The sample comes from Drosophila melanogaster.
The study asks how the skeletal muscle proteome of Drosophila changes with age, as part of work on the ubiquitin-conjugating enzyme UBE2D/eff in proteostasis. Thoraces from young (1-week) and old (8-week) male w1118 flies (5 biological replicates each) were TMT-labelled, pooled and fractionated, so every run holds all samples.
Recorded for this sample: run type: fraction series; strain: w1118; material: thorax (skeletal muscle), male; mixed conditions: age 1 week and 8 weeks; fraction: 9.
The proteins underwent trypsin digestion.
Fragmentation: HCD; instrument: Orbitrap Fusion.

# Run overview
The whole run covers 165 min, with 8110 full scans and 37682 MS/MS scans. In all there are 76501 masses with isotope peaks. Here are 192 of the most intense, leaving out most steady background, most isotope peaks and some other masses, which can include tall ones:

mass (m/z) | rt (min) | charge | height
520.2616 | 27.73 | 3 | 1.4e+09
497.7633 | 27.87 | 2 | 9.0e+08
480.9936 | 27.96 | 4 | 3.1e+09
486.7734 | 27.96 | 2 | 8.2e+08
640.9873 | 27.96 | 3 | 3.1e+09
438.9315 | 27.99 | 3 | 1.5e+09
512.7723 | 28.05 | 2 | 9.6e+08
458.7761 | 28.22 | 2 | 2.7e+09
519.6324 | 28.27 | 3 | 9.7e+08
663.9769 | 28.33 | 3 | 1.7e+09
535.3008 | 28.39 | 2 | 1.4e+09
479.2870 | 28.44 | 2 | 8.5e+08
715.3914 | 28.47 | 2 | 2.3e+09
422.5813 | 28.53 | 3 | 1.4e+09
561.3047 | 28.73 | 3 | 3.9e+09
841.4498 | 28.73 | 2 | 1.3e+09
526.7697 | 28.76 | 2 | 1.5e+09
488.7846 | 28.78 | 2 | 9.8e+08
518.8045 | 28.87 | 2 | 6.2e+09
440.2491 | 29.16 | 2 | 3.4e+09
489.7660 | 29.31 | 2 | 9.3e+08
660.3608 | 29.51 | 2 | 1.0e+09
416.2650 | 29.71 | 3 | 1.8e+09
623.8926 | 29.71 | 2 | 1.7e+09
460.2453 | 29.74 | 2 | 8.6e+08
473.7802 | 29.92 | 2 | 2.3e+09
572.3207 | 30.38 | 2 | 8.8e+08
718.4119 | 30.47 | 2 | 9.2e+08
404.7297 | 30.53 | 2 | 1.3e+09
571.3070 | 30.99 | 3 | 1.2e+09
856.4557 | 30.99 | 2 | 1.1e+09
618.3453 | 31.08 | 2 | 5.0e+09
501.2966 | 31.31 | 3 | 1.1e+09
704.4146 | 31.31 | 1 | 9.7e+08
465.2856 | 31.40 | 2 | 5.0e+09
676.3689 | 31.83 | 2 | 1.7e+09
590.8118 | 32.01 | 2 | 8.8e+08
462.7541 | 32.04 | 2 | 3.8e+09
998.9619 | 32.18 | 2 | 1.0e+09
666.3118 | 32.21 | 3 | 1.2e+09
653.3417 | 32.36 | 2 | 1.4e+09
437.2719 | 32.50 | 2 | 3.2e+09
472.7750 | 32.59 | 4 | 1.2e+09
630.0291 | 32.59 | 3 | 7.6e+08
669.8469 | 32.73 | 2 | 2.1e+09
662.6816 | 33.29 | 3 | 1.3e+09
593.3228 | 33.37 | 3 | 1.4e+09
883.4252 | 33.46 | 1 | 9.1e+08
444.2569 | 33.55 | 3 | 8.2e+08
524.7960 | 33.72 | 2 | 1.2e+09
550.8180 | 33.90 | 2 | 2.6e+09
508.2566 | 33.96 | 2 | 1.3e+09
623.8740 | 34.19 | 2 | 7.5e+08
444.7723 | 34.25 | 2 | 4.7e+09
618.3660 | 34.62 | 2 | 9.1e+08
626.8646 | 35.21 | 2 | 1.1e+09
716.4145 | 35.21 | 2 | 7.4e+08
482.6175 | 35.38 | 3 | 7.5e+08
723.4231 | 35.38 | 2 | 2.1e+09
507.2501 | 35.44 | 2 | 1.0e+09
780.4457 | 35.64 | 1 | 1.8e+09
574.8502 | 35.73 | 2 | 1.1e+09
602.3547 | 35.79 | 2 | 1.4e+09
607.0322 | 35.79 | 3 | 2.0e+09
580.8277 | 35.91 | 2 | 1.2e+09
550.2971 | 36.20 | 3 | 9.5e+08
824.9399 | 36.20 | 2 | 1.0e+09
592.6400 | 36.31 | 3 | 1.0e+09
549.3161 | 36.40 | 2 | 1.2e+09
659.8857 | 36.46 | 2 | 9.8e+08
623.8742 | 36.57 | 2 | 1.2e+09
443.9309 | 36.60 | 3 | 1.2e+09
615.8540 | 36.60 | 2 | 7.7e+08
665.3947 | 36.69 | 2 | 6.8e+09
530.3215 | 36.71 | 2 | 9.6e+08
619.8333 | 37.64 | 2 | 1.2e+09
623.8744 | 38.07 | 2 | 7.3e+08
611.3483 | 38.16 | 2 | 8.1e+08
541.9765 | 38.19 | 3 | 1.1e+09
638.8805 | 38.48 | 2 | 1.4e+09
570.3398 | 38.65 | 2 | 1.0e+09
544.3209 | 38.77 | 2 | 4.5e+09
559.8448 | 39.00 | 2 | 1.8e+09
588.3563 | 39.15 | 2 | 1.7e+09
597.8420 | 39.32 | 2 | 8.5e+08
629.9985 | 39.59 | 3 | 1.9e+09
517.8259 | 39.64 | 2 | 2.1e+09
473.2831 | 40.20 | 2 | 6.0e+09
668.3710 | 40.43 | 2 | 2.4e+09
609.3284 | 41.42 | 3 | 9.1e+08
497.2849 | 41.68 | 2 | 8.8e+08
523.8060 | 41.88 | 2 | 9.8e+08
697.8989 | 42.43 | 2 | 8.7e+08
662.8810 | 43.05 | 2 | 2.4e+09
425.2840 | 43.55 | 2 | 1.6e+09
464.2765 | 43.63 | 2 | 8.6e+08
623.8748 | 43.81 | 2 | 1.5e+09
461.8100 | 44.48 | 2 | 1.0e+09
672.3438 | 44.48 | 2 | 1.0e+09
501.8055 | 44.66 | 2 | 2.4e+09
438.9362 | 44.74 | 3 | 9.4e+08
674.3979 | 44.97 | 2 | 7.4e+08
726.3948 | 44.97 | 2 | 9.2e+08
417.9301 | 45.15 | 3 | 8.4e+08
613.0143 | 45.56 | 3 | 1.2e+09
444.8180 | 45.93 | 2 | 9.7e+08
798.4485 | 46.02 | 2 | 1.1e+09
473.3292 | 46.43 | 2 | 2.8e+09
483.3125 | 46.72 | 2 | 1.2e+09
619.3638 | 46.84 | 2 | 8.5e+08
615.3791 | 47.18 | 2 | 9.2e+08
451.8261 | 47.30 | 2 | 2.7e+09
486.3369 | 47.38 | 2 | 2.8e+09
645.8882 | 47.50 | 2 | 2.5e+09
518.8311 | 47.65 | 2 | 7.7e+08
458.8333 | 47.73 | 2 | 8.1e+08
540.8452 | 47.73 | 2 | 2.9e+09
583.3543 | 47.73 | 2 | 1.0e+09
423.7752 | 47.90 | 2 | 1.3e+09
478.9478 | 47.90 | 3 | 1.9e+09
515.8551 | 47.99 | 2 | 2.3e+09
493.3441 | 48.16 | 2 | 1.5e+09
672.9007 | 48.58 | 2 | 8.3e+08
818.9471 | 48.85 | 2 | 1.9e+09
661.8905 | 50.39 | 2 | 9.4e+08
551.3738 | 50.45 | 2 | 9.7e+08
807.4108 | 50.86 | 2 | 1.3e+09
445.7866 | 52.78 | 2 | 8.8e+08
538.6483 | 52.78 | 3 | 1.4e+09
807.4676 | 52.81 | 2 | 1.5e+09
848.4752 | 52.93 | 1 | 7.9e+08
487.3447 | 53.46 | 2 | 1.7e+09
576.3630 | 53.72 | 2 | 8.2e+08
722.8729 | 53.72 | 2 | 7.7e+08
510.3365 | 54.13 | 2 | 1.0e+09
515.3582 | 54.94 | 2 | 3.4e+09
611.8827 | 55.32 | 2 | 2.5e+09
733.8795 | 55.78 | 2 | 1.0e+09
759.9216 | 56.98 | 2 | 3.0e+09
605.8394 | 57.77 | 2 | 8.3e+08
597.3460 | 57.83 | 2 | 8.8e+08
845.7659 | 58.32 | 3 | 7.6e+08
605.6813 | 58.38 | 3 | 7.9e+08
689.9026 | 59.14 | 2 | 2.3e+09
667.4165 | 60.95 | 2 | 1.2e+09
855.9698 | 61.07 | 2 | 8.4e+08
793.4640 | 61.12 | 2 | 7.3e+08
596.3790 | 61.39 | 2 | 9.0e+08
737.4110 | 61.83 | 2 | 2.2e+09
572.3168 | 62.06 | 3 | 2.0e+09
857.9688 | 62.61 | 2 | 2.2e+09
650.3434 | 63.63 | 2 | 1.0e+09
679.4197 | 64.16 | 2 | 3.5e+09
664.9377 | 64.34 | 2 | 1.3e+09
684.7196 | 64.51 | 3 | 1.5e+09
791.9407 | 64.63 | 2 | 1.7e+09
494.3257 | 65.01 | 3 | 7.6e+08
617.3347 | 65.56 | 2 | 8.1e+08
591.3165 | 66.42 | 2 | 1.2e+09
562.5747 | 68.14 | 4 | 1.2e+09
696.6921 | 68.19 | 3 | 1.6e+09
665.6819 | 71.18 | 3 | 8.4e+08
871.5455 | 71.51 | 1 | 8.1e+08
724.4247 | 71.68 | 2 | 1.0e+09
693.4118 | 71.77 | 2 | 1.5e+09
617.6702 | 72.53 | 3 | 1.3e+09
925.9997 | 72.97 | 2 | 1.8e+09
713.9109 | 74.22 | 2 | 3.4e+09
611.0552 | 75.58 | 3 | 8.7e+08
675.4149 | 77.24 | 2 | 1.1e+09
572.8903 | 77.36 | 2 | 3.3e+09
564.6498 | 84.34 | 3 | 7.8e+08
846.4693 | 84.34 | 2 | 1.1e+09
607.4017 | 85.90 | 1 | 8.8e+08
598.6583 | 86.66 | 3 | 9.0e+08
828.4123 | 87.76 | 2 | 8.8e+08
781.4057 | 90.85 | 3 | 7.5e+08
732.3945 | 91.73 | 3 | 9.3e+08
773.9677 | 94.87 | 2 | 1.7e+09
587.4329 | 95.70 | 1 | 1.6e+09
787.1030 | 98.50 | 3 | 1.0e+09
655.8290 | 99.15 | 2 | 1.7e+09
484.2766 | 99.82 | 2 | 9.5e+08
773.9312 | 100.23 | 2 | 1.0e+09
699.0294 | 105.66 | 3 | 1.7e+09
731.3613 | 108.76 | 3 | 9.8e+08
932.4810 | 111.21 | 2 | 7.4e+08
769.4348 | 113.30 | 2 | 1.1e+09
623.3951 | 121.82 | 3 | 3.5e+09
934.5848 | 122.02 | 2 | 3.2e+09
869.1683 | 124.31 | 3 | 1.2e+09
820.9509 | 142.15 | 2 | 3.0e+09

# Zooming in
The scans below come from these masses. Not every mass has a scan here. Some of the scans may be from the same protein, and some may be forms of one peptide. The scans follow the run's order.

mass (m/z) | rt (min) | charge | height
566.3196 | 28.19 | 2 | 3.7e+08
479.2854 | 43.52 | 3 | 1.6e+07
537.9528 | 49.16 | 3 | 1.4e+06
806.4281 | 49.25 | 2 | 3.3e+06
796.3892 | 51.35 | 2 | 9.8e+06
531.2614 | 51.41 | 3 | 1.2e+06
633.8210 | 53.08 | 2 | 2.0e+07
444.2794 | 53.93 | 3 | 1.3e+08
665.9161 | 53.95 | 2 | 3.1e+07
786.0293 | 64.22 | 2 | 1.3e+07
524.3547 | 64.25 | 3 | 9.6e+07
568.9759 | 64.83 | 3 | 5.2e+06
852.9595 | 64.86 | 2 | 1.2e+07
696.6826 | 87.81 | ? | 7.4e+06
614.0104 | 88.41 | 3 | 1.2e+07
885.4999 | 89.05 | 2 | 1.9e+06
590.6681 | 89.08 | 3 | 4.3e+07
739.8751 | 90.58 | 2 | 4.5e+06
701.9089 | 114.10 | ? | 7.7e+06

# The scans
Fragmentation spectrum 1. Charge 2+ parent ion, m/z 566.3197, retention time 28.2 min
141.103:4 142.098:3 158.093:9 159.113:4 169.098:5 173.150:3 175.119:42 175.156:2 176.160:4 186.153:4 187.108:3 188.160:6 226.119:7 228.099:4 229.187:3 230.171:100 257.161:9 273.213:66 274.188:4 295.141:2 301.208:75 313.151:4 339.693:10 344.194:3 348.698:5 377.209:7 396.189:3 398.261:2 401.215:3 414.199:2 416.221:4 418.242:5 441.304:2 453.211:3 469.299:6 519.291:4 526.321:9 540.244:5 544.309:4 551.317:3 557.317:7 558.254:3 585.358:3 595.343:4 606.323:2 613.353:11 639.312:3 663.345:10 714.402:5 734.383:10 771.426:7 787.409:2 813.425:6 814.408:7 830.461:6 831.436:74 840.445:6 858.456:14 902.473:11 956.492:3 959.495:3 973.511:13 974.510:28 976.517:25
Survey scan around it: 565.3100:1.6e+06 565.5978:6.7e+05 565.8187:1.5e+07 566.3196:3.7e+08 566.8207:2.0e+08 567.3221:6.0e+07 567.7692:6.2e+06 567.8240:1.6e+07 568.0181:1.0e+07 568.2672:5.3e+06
Peak assignments:
175.119,y1 +R
274.188,y2 +V
418.242,y4 +GS
519.291,y5 +T
606.323,y6 +S
663.345,y7 +G
734.383,y8 +A
831.436,y9 +P
416.221,y9^2+
301.208,b1 +(+229.16)-A
398.261,b2 +P
469.299,b3 +A
526.321,b4 +G
613.353,b5 +S
714.402,b6 +T
771.426,b7 +G
858.456,b8 +S
158.093,y1-17
257.161,y2-17
344.194,y3-17
401.215,y4-17
813.425,y9-18
814.408,y9-17
595.343,b5-18
840.445,b8-18
273.213,a1
441.304,a3
585.358,a5
830.461,a8
557.317,prec-18^2+
141.103,int(PA-28)
159.113,int(SV-28)
169.098,int(PA)
187.108,int(SV)
226.119,int(PAG)
313.151,int(PAGS)
414.199,int(PAGST)
230.171,whole tag
Match: (+229.16)-APAGSTGSVR
Match confidence: 0.99
From: Methylthioribose-1-phosphate isomerase (CG11334, Q9V9X4)

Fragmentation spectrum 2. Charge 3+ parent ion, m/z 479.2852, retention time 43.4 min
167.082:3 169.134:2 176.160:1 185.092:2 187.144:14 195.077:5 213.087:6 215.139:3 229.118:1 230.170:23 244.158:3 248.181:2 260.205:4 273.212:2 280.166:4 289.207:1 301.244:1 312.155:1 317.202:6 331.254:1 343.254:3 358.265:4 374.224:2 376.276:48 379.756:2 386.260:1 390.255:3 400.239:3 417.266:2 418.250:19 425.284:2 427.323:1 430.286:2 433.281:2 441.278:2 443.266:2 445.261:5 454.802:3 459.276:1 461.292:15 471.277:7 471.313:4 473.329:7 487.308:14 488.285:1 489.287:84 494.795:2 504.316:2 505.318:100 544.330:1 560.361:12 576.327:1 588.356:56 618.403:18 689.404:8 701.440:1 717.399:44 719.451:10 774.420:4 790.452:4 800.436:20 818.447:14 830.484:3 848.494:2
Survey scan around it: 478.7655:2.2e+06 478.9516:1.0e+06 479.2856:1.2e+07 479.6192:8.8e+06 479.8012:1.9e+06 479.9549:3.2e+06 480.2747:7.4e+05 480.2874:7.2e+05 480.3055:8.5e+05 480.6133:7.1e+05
Peak assignments:
376.276,y1 +K(+229.16)
505.318,y2 +E
618.403,y3 +L
374.224,y4^2+ +E
848.494,y5 +T
588.356,b3 +(+229.16)-MAR
689.404,b4 +T
818.447,b5 +E
358.265,y1-18
487.308,y2-18
488.285,y2-17
244.158,y2-18^2+
830.484,y5-18
800.436,b5-18
560.361,a3
230.170,whole tag
Match: (+229.16)-MARTELEK(+229.16)
Match confidence: 0.60
From: IP09724p (Dmel\CG15877, Q9W019), if the peptide is right

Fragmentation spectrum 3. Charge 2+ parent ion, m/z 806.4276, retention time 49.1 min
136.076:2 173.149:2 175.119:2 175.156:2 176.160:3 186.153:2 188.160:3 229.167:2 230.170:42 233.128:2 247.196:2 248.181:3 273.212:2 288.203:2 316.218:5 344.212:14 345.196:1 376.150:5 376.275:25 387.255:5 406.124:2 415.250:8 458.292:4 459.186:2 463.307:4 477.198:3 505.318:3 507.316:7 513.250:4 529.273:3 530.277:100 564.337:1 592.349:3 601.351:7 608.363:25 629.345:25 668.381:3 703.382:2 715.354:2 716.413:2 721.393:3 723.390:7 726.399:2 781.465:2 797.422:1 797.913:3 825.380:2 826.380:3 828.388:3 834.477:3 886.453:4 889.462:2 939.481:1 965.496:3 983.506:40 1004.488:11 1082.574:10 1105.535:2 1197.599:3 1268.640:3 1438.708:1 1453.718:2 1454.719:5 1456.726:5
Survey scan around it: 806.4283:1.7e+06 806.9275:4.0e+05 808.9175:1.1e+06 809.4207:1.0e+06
Peak assignments:
376.275,y1 +K(+229.16)
507.316,y2 +M
608.363,y3 +T
723.390,y4 +D
886.453,y5 +Y
983.506,y6 +P
1082.574,y7 +V
1197.599,y8 +D
1268.640,y9 +A
344.212,b1 +(+229.16)-N
415.250,b2 +A
530.277,b3 +D
629.345,b4 +V
726.399,b5 +P
889.462,b6 +Y
1004.488,b7 +D
1105.535,b8 +T
965.496,y6-18
513.250,b3-17
316.218,a1
387.255,a2
601.351,a4
797.422,prec-18^2+
797.913,prec-17^2+
376.150,int(PYD)
477.198,int(PYDT)
136.076,immonium Y
230.170,whole tag
Match: (+229.16)-NADVPYDTMK(+229.16)
Match confidence: 0.99
From: LD23647p (Dmel\CG5787, Q9VK59)

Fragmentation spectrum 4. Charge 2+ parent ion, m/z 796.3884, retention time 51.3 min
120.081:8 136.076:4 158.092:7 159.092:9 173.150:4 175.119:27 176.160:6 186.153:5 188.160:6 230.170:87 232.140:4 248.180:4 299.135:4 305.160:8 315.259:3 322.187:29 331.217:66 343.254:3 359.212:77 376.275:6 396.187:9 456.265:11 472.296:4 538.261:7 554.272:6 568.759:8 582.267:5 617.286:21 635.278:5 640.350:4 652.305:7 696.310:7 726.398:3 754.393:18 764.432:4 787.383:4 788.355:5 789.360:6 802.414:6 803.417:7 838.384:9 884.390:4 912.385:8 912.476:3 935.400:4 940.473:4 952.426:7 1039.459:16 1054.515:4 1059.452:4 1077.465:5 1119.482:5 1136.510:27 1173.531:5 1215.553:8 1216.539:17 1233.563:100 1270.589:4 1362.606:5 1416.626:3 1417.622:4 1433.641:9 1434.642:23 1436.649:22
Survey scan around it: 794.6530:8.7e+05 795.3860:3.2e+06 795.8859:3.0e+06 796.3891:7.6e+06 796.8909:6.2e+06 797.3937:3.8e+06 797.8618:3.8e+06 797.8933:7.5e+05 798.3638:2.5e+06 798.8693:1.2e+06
Peak assignments:
175.119,y1 +R
322.187,y2 +F
538.261,y4 +SE
652.305,y5 +N
838.384,y6 +W
952.426,y7 +N
1039.459,y8 +S
1136.510,y9 +P
568.759,y9^2+
1233.563,y10 +P
617.286,y10^2+
359.212,b1 +(+229.16)-E
456.265,b2 +P
640.350,b4 +PS
754.393,b5 +N
940.473,b6 +W
1054.515,b7 +N
1270.589,b9 +SE
158.092,y1-17
305.160,y2-17
635.278,y5-17
935.400,y7-17
1119.482,y9-17
1215.553,y10-18
1216.539,y10-17
331.217,a1
726.398,a5
912.476,a6
787.383,prec-18^2+
299.135,int(PSN)
396.187,int(PPSN)
582.267,int(PPSNW)
696.310,int(PPSNWN)
120.081,immonium F
159.092,immonium W
230.170,whole tag
Match: (+229.16)-EPPSNWNSEFR
Match confidence: 0.99
From: Maltase A1 (Mal-A1, P07190)

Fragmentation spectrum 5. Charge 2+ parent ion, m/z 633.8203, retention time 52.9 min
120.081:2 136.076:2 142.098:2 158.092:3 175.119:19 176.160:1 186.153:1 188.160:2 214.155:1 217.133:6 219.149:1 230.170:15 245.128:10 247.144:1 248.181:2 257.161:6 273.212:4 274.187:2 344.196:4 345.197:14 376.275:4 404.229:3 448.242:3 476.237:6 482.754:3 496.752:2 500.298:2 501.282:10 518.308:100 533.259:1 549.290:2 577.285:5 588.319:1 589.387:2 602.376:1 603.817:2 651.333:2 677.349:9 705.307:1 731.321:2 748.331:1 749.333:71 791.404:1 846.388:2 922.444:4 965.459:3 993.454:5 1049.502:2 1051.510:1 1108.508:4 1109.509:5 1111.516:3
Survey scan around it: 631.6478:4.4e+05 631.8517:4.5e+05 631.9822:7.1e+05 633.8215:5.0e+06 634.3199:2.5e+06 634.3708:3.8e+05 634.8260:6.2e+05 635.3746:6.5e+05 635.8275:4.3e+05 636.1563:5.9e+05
Peak assignments:
175.119,y1 +R
274.187,y2 +V
518.308,y4 +PF
791.404,y7 +TGD
922.444,y8 +M
345.197,b1 +(+229.16)-D
476.237,b2 +M
577.285,b3 +T
749.333,b5 +GD
846.388,b6 +P
993.454,b7 +F
158.092,y1-17
257.161,y2-17
404.229,y3-17
500.298,y4-18
501.282,y4-17
731.321,b5-18
448.242,a2
549.290,a3
965.459,a7
217.133,int(PF-28)
219.149,int(FV-28)
245.128,int(PF)
247.144,int(FV)
344.196,int(PFV)
120.081,immonium F
230.170,whole tag
Match: (+229.16)-DMTGDPFVR
Match confidence: 0.99
From: Asperous, isoform A (aspr, Q9W5X1)

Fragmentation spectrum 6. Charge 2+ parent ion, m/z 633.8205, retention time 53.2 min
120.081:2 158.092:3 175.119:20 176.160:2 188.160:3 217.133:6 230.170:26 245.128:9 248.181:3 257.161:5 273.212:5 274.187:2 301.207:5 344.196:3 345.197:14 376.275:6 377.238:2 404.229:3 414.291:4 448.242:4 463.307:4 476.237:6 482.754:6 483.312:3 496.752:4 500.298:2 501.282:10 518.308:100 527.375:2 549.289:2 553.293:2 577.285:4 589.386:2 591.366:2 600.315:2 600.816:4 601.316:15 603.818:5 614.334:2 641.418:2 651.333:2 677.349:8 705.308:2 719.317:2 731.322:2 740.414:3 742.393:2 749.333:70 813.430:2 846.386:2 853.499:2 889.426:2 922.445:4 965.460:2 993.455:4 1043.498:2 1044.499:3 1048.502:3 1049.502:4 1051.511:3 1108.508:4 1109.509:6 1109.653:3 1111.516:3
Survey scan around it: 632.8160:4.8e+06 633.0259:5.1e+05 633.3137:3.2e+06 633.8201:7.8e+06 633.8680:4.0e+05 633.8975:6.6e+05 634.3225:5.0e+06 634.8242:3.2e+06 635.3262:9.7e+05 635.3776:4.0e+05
The same precursor as scan 5 and at about the same time. Shared peaks include scan 5's b3, b5, b6, b7, y1, y2, y4 and y8.
Peak assignments:
175.119,y1 +R
274.187,y2 +V
518.308,y4 +PF
922.445,y8
345.197,b1 +(+229.16)-D
476.237,b2 +M
577.285,b3 +T
749.333,b5 +GD
846.386,b6 +P
993.455,b7 +F
158.092,y1-17
257.161,y2-17
404.229,y3-17
500.298,y4-18
501.282,y4-17
731.322,b5-18
448.242,a2
549.289,a3
965.460,a7
217.133,int(PF-28)
245.128,int(PF)
344.196,int(PFV)
120.081,immonium F
230.170,whole tag
Match: (+229.16)-DMTGDPFVR
Match confidence: 0.99
From: Asperous, isoform A (aspr, Q9W5X1)

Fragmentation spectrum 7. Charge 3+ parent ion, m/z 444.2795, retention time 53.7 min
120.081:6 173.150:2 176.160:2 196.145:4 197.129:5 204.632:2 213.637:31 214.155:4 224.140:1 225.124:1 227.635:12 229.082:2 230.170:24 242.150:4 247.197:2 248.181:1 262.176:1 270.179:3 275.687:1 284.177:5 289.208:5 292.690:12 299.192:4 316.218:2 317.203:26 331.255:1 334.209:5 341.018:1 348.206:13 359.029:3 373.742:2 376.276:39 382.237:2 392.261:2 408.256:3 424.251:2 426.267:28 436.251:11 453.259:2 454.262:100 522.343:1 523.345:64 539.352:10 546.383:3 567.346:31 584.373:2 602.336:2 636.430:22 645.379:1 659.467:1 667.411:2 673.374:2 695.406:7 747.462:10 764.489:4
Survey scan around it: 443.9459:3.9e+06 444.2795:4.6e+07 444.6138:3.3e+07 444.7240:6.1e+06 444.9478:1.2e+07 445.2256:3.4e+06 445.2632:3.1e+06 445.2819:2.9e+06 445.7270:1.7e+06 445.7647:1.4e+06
Peak assignments:
376.276,y1 +K(+229.16)
523.345,y2 +F
262.176,y2^2+
636.430,y3 +I
764.489,y4 +Q
317.203,b1 +(+229.16)-S
454.262,b2 +H
227.635,b2^2+
567.346,b3 +L
284.177,b3^2+
695.406,b4 +Q
348.206,b4^2+
747.462,y4-17
436.251,b2-18
289.208,a1
426.267,a2
539.352,a3
667.411,a4
214.155,int(LQ-28)
242.150,int(LQ)
120.081,immonium F
230.170,whole tag
Match: (+229.16)-SHLQIFK(+229.16)
Match confidence: 0.99
From: Maltase A1 (Mal-A1, P07190)

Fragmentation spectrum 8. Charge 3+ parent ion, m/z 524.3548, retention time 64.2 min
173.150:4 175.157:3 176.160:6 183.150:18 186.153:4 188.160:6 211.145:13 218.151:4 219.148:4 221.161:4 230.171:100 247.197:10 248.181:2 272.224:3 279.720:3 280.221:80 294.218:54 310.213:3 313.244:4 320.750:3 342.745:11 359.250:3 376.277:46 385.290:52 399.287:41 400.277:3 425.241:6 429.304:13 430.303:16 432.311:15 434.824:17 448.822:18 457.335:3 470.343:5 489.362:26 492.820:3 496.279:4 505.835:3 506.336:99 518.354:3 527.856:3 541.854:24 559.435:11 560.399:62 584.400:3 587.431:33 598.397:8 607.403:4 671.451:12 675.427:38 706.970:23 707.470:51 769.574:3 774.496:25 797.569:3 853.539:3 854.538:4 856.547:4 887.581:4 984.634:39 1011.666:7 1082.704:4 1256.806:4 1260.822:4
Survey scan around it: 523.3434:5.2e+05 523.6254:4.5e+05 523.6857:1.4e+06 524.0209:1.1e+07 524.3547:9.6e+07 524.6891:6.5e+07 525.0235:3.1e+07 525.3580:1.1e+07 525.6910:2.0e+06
Peak assignments:
376.277,y1 +K(+229.16)
489.362,y2 +L
560.399,y3 +A
675.427,y4 +D
774.496,y5 +V
887.581,y6 +I
984.634,y7 +P
492.820,y7^2+
587.431,b1 +(+229.16)-K(+229.16)
294.218,b1^2+
342.745,b2^2+ +P
797.569,b3 +I
399.287,b3^2+
448.822,b4^2+ +V
1011.666,b5 +D
506.336,b5^2+
1082.704,b6 +A
541.854,b6^2+
598.397,b7^2+ +L
359.250,y1-17
559.435,a1
769.574,a3
518.354,prec-18^3+
183.150,int(PI-28)
211.145,int(PI)
310.213,int(PIV)
425.241,int(PIVD)
496.279,int(PIVDA)
230.171,whole tag
Match: (+229.16)-K(+229.16)PIVDALK(+229.16)
Match confidence: 0.99
From: Reticulon-like protein (Rtnl1, E1JHT6)

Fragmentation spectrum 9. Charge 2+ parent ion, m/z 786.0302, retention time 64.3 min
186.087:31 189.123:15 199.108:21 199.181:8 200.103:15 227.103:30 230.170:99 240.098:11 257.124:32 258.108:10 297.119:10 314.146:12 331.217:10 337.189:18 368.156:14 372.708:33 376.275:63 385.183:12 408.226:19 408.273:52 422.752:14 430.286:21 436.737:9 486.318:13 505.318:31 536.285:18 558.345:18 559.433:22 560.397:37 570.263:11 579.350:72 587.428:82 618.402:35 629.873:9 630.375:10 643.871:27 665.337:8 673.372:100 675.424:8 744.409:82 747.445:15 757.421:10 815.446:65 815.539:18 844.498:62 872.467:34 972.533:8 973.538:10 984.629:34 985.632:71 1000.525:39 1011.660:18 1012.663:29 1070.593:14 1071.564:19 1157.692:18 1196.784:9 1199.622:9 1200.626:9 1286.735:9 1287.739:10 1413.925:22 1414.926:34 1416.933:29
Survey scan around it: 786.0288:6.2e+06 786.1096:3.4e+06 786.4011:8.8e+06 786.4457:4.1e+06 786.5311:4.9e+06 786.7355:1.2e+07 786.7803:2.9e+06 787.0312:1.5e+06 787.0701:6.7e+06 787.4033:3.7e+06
The same neutral mass as scan 8, at another charge and at about the same time. The peaks in common include that scan's b1, b5, y1, y3, y4 and y7.
Peak assignments:
376.275,y1 +K(+229.16)
560.397,y3 +AL
675.424,y4 +D
984.629,y7 +PIV
587.428,b1 +(+229.16)-K(+229.16)
1011.660,b5
559.433,a1
230.170,whole tag
Match: (+229.16)-K(+229.16)PIVDALK(+229.16)
Match confidence: 0.95
From: Reticulon-like protein (Rtnl1, E1JHT6)

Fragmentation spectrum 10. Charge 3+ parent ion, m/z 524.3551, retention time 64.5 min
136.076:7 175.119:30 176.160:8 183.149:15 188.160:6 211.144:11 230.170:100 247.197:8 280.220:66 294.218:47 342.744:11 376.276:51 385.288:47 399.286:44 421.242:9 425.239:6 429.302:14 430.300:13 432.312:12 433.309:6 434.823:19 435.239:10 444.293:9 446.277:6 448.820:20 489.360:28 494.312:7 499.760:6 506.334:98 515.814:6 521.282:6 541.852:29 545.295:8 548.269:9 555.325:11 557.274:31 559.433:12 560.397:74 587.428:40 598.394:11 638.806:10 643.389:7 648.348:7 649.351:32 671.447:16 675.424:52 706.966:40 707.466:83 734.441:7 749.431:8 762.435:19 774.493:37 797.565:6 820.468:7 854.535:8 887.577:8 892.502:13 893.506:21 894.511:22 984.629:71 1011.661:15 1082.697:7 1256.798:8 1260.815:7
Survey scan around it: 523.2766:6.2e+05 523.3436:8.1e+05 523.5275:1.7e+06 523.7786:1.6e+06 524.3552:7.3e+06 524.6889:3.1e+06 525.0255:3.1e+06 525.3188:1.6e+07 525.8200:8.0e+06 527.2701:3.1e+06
The same precursor as scan 8 and at about the same time. Shared peaks include scan 8's b7^2+, y1, y2, y3, y4, y5, y6 and y7.
Peak assignments:
376.276,y1 +K(+229.16)
489.360,y2 +L
560.397,y3 +A
675.424,y4 +D
774.493,y5 +V
887.577,y6 +I
444.293,y6^2+
984.629,y7 +P
587.428,b1 +(+229.16)-K(+229.16)
294.218,b1^2+
342.744,b2^2+ +P
797.565,b3 +I
399.286,b3^2+
448.820,b4^2+ +V
1011.661,b5 +D
506.334,b5^2+
1082.697,b6 +A
541.852,b6^2+
598.394,b7^2+ +L
559.433,a1
183.149,int(PI-28)
211.144,int(PI)
425.239,int(PIVD)
230.170,whole tag
Match: (+229.16)-K(+229.16)PIVDALK(+229.16)
Match confidence: 0.99
From: Reticulon-like protein (Rtnl1, E1JHT6)

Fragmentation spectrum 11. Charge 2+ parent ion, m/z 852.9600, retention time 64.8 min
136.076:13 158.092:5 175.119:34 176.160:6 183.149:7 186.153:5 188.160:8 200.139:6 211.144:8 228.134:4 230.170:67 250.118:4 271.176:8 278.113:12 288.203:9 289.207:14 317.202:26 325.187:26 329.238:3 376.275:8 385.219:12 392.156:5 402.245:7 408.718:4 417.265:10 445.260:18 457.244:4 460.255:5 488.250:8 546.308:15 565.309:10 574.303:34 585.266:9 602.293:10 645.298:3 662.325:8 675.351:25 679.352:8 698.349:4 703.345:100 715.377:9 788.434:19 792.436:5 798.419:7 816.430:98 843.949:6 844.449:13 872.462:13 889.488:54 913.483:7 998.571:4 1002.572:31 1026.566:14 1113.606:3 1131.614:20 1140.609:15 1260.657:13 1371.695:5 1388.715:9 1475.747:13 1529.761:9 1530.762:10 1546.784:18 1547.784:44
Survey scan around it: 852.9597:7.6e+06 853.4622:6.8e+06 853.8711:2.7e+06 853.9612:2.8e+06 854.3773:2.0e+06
Peak assignments:
175.119,y1 +R
288.203,y2 +I
402.245,y3 +N
565.309,y4 +Y
679.352,y5 +N
792.436,y6 +L
889.488,y7 +P
1002.572,y8 +L
1131.614,y9 +E
1260.657,y10 +E
1388.715,y11 +Q
317.202,b1 +(+229.16)-S
445.260,b2 +Q
574.303,b3 +E
703.345,b4 +E
816.430,b5 +L
913.483,b6 +P
1026.566,b7 +L
1140.609,b8 +N
158.092,y1-17
271.176,y2-17
385.219,y3-17
662.325,y5-17
872.462,y7-17
1113.606,y9-18
1371.695,y11-17
798.419,b5-18
289.207,a1
417.265,a2
546.308,a3
675.351,a4
788.434,a5
998.571,a7
843.949,prec-18^2+
844.449,prec-17^2+
183.149,int(LP-28)
200.139,int(LN-28)
211.144,int(LP)
228.134,int(LN)
250.118,int(NY-28)
278.113,int(NY)
325.187,int(PLN)
392.156,int(NYN)
488.250,int(PLNY)
602.293,int(PLNYN)
715.377,int(PLNYNI)
136.076,immonium Y
230.170,whole tag
Match: (+229.16)-SQEELPLNYNIR
Match confidence: 0.99
From: FI17836p1 (Dmel\CG17111, Q9VCR4)

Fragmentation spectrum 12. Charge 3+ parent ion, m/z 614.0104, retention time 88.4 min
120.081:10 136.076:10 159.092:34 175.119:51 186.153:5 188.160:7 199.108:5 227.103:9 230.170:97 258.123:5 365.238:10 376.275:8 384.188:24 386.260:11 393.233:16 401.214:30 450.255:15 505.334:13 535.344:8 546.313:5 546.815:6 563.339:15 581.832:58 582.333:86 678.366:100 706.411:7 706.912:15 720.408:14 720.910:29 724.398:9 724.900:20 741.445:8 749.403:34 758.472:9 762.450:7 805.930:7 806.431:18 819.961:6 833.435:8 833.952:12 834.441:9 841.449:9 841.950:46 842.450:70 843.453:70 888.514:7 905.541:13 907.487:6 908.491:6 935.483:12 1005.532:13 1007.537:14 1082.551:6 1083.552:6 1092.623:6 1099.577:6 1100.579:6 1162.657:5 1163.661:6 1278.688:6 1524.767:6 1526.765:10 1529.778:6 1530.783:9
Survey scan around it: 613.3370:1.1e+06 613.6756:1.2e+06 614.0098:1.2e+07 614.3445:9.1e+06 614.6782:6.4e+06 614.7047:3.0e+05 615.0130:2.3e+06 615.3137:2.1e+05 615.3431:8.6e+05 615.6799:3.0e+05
Peak assignments:
175.119,y1 +R
401.214,y3 +PE
758.472,y4 +K(+229.16)
905.541,y5 +F
546.313,y6^2+ +W
1162.657,y7 +A
581.832,y7^2+
724.398,y10^2+ +GLD
393.233,b1 +(+229.16)-Y
450.255,b2 +G
563.339,b3 +L
678.366,b4 +D
749.403,b5 +A
935.483,b6 +W
1082.551,b7 +F
720.408,b8^2+ +K(+229.16)
384.188,y3-17
741.445,y4-17
888.514,y5-17
365.238,a1
535.344,a3
907.487,a6
199.108,int(PE-28)
227.103,int(PE)
258.123,int(AW)
505.334,int(FK(+229.16))
762.450,int(AWFK(+229.16))
120.081,immonium F
136.076,immonium Y
159.092,immonium W
230.170,whole tag
546.815,y6^2+ isotope
908.491,a6 isotope
1083.552,b7 isotope
1163.661,y7 isotope
Match: (+229.16)-YGLDAWFK(+229.16)PER
Match confidence: 0.99
From: Reticulon-like protein (Rtnl1, E1JHT6)

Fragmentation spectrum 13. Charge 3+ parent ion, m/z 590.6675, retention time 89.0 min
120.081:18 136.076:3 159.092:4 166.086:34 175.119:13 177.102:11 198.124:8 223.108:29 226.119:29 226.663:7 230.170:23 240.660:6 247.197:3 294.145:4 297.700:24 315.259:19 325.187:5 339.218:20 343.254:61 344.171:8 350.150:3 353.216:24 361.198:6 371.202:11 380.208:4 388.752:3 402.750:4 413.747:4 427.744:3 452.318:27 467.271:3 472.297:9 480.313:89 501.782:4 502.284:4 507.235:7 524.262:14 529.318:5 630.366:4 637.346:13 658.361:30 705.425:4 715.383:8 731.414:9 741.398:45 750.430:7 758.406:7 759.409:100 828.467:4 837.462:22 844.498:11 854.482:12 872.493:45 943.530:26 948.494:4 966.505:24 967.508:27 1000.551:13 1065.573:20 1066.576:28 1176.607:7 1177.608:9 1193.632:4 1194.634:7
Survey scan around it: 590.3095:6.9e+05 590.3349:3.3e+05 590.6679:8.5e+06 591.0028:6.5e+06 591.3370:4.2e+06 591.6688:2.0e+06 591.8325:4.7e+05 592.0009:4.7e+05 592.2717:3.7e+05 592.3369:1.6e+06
Peak assignments:
175.119,y1 +R
361.198,y2 +W
524.262,y3 +Y
637.346,y4 +I
750.430,y5 +L
837.462,y6 +S
966.505,y7 +E
1065.573,y8 +V
1193.632,y9 +Q
343.254,b1 +(+229.16)-L
480.313,b2 +H
240.660,b2^2+
705.425,b4 +PQ
353.216,b4^2+
402.750,b5^2+ +V
467.271,b6^2+ +E
344.171,y2-17
507.235,y3-17
948.494,y7-18
1176.607,y9-17
501.782,b7-18^2+
315.259,a1
452.318,a2
325.187,int(PQV)
136.076,immonium Y
159.092,immonium W
230.170,whole tag
502.284,b7-18^2+ isotope
967.508,y7 isotope
1177.608,y9-17 isotope
Match: (+229.16)-LHPQVESLIYWR
Match confidence: 0.99
From: Reticulon-like protein (Rtnl1, E1JHT6)

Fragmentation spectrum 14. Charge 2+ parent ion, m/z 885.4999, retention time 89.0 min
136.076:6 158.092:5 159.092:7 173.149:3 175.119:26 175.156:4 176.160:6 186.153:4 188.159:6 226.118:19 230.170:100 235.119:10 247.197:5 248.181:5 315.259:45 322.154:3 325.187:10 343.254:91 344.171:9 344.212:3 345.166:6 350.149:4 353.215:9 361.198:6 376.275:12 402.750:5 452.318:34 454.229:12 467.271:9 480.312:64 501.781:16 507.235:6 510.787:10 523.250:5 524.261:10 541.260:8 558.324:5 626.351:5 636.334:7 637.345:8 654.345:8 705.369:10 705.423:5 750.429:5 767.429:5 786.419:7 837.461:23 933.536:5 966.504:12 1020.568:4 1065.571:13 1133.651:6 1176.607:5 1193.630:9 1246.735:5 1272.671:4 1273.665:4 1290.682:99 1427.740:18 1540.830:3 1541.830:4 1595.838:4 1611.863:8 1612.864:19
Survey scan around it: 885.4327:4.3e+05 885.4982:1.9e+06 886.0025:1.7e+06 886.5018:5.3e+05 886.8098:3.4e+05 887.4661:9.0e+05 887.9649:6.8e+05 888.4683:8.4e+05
Same neutral mass as scan 13, in a different charge state and at about the same time. The peaks in common include that scan's y2, y3, y4, y5, y6, y7, y8 and y9.
Peak assignments:
175.119,y1 +R
361.198,y2 +W
524.261,y3 +Y
637.345,y4 +I
750.429,y5 +L
837.461,y6 +S
966.504,y7 +E
1065.571,y8 +V
1193.630,y9 +Q
1290.682,y10 +P
1427.740,y11 +H
343.254,b1 +(+229.16)-L
480.312,b2 +H
705.423,b4 +PQ
933.536,b6 +VE
467.271,b6^2+
1020.568,b7 +S
510.787,b7^2+
1133.651,b8 +L
1246.735,b9 +I
158.092,y1-17
344.171,y2-17
507.235,y3-17
1176.607,y9-17
1272.671,y10-18
1273.665,y10-17
705.369,y11-18^2+
501.781,b7-18^2+
558.324,b8-18^2+
315.259,a1
452.318,a2
226.118,int(PQ)
235.119,int(HP)
322.154,int(YW-28)
325.187,int(PQV)
350.149,int(YW)
454.229,int(PQVE)
541.260,int(PQVES)
654.345,int(PQVESL)
136.076,immonium Y
159.092,immonium W
230.170,whole tag
Match: (+229.16)-LHPQVESLIYWR
Match confidence: 0.99
From: Reticulon-like protein (Rtnl1, E1JHT6)

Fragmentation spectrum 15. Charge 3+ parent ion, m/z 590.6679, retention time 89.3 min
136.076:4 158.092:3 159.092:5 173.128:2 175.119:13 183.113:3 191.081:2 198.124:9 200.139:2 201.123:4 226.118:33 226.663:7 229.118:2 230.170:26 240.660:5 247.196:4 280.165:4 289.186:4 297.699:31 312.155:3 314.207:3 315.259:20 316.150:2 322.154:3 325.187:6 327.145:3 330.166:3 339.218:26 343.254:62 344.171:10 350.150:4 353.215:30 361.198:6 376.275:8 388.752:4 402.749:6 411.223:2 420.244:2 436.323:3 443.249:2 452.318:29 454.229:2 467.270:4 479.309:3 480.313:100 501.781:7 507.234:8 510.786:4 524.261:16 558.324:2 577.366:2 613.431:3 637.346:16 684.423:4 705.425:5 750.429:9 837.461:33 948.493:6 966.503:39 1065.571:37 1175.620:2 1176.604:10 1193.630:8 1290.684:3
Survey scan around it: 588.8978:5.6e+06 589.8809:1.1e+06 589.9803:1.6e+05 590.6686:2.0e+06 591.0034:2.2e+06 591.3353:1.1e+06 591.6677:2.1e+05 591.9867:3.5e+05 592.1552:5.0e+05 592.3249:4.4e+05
Same precursor as scan 13 and at about the same time. Shared peaks include scan 13's y2, y3, y4, y5, y6, y7, y8 and y9.
Peak assignments:
175.119,y1 +R
361.198,y2 +W
524.261,y3 +Y
637.346,y4 +I
750.429,y5 +L
837.461,y6 +S
966.503,y7 +E
1065.571,y8 +V
1193.630,y9 +Q
1290.684,y10 +P
343.254,b1 +(+229.16)-L
480.313,b2 +H
240.660,b2^2+
577.366,b3 +P
289.186,b3^2+
705.425,b4 +Q
353.215,b4^2+
402.749,b5^2+ +V
467.270,b6^2+ +E
510.786,b7^2+ +S
158.092,y1-17
344.171,y2-17
507.234,y3-17
948.493,y7-18
1175.620,y9-18
1176.604,y9-17
501.781,b7-18^2+
558.324,b8-18^2+
315.259,a1
452.318,a2
173.128,int(SL-28)
183.113,int(SL-18)
198.124,int(PQ-28)
201.123,int(SL)
226.118,int(PQ)
229.118,int(VE)
312.155,int(ESL-18)
314.207,int(SLI)
316.150,int(VES)
322.154,int(YW-28)
325.187,int(PQV)
330.166,int(ESL)
350.150,int(YW)
443.249,int(ESLI)
454.229,int(PQVE)
136.076,immonium Y
159.092,immonium W
230.170,whole tag
Match: (+229.16)-LHPQVESLIYWR
Match confidence: 0.99
From: Reticulon-like protein (Rtnl1, E1JHT6)

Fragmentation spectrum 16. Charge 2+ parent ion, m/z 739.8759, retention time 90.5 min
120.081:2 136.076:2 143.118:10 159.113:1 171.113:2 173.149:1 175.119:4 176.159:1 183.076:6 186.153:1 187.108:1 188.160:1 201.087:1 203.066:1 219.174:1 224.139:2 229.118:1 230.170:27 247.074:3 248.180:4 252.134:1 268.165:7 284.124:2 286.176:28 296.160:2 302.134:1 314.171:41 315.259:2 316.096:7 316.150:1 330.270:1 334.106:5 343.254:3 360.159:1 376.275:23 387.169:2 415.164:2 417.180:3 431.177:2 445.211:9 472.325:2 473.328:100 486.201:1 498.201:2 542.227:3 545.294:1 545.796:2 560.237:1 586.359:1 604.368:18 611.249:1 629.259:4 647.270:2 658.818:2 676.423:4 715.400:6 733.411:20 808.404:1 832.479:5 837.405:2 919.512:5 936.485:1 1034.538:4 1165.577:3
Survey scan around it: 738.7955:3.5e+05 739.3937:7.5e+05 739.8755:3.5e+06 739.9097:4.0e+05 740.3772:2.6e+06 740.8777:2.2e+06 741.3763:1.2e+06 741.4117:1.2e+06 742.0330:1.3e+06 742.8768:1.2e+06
Peak assignments:
376.275,y1 +K(+229.16)
473.328,y2 +P
604.368,y3 +M
733.411,y4 +E
832.479,y5 +V
919.512,y6 +S
1034.538,y7 +D
1165.577,y8 +M
201.087,b2 +(+42.01)-TG
314.171,b3 +I
445.211,b4 +M
560.237,b5 +D
647.270,b6 +S
586.359,y3-18
715.400,y4-18
183.076,b2-18
296.160,b3-18
542.227,b5-18
629.259,b6-18
286.176,a3
143.118,int(GI-28)
159.113,int(SV-28)
171.113,int(GI)
187.108,int(SV)
203.066,int(DS)
229.118,int(VE)
247.074,int(MD)
284.124,int(DSV-18)
302.134,int(DSV)
316.096,int(MDS-18)
316.150,int(SVE)
334.106,int(MDS)
360.159,int(IMD)
417.180,int(GIMD)
431.177,int(DSVE)
230.170,whole tag
Match: (+42.01)-TGIMDSVEMPK(+229.16)
Match confidence: 0.99
From: Prefoldin subunit 3 (mgr, Q9VGP6)

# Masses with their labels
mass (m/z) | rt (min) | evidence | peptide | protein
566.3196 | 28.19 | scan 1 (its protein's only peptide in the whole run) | (+229.16)-APAGSTGSVR | CG11334 (rests on one peptide)
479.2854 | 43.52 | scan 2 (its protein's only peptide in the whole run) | (+229.16)-MARTELEK(+229.16) (uncertain) | IP09724p (Q9W019), if the peptide is right (rests on one peptide)
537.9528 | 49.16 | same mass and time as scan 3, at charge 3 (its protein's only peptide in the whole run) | (+229.16)-NADVPYDTMK(+229.16) | LD23647p (Q9VK59) (rests on one peptide)
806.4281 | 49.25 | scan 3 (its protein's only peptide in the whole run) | (+229.16)-NADVPYDTMK(+229.16) | LD23647p (Q9VK59) (rests on one peptide)
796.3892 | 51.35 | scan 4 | (+229.16)-EPPSNWNSEFR | Mal-A1
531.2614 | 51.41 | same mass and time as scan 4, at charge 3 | (+229.16)-EPPSNWNSEFR | Mal-A1
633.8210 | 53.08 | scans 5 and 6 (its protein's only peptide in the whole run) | (+229.16)-DMTGDPFVR | aspr (rests on one peptide)
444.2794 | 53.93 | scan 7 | (+229.16)-SHLQIFK(+229.16) | Mal-A1
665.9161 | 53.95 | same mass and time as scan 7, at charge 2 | (+229.16)-SHLQIFK(+229.16) | Mal-A1
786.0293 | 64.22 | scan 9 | (+229.16)-K(+229.16)PIVDALK(+229.16) | Rtnl1
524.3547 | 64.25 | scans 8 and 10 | (+229.16)-K(+229.16)PIVDALK(+229.16) | Rtnl1
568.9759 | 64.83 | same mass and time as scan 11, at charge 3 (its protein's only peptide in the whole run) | (+229.16)-SQEELPLNYNIR | FI17836p1 (Q9VCR4) (rests on one peptide)
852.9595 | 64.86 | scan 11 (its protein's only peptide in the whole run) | (+229.16)-SQEELPLNYNIR | FI17836p1 (Q9VCR4) (rests on one peptide)
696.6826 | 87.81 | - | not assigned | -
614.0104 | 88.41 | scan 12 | (+229.16)-YGLDAWFK(+229.16)PER | Rtnl1
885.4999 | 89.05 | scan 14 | (+229.16)-LHPQVESLIYWR | Rtnl1
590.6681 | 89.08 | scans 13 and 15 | (+229.16)-LHPQVESLIYWR | Rtnl1
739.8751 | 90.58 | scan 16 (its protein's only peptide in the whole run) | (+42.01)-TGIMDSVEMPK(+229.16) | mgr (rests on one peptide)
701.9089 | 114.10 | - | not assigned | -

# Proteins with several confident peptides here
- Scans 4 and 7: 2 peptides of Maltase A1 (Mal-A1, P07190). These scans cover residues 157-167 and 473-479 of its 577 residues.
- Scans 8, 9, 10, 12, 13, 14 and 15: 3 peptides of Reticulon-like protein (Rtnl1, E1JHT6). These scans cover residues 247-254 and 396-418 of its 607 residues.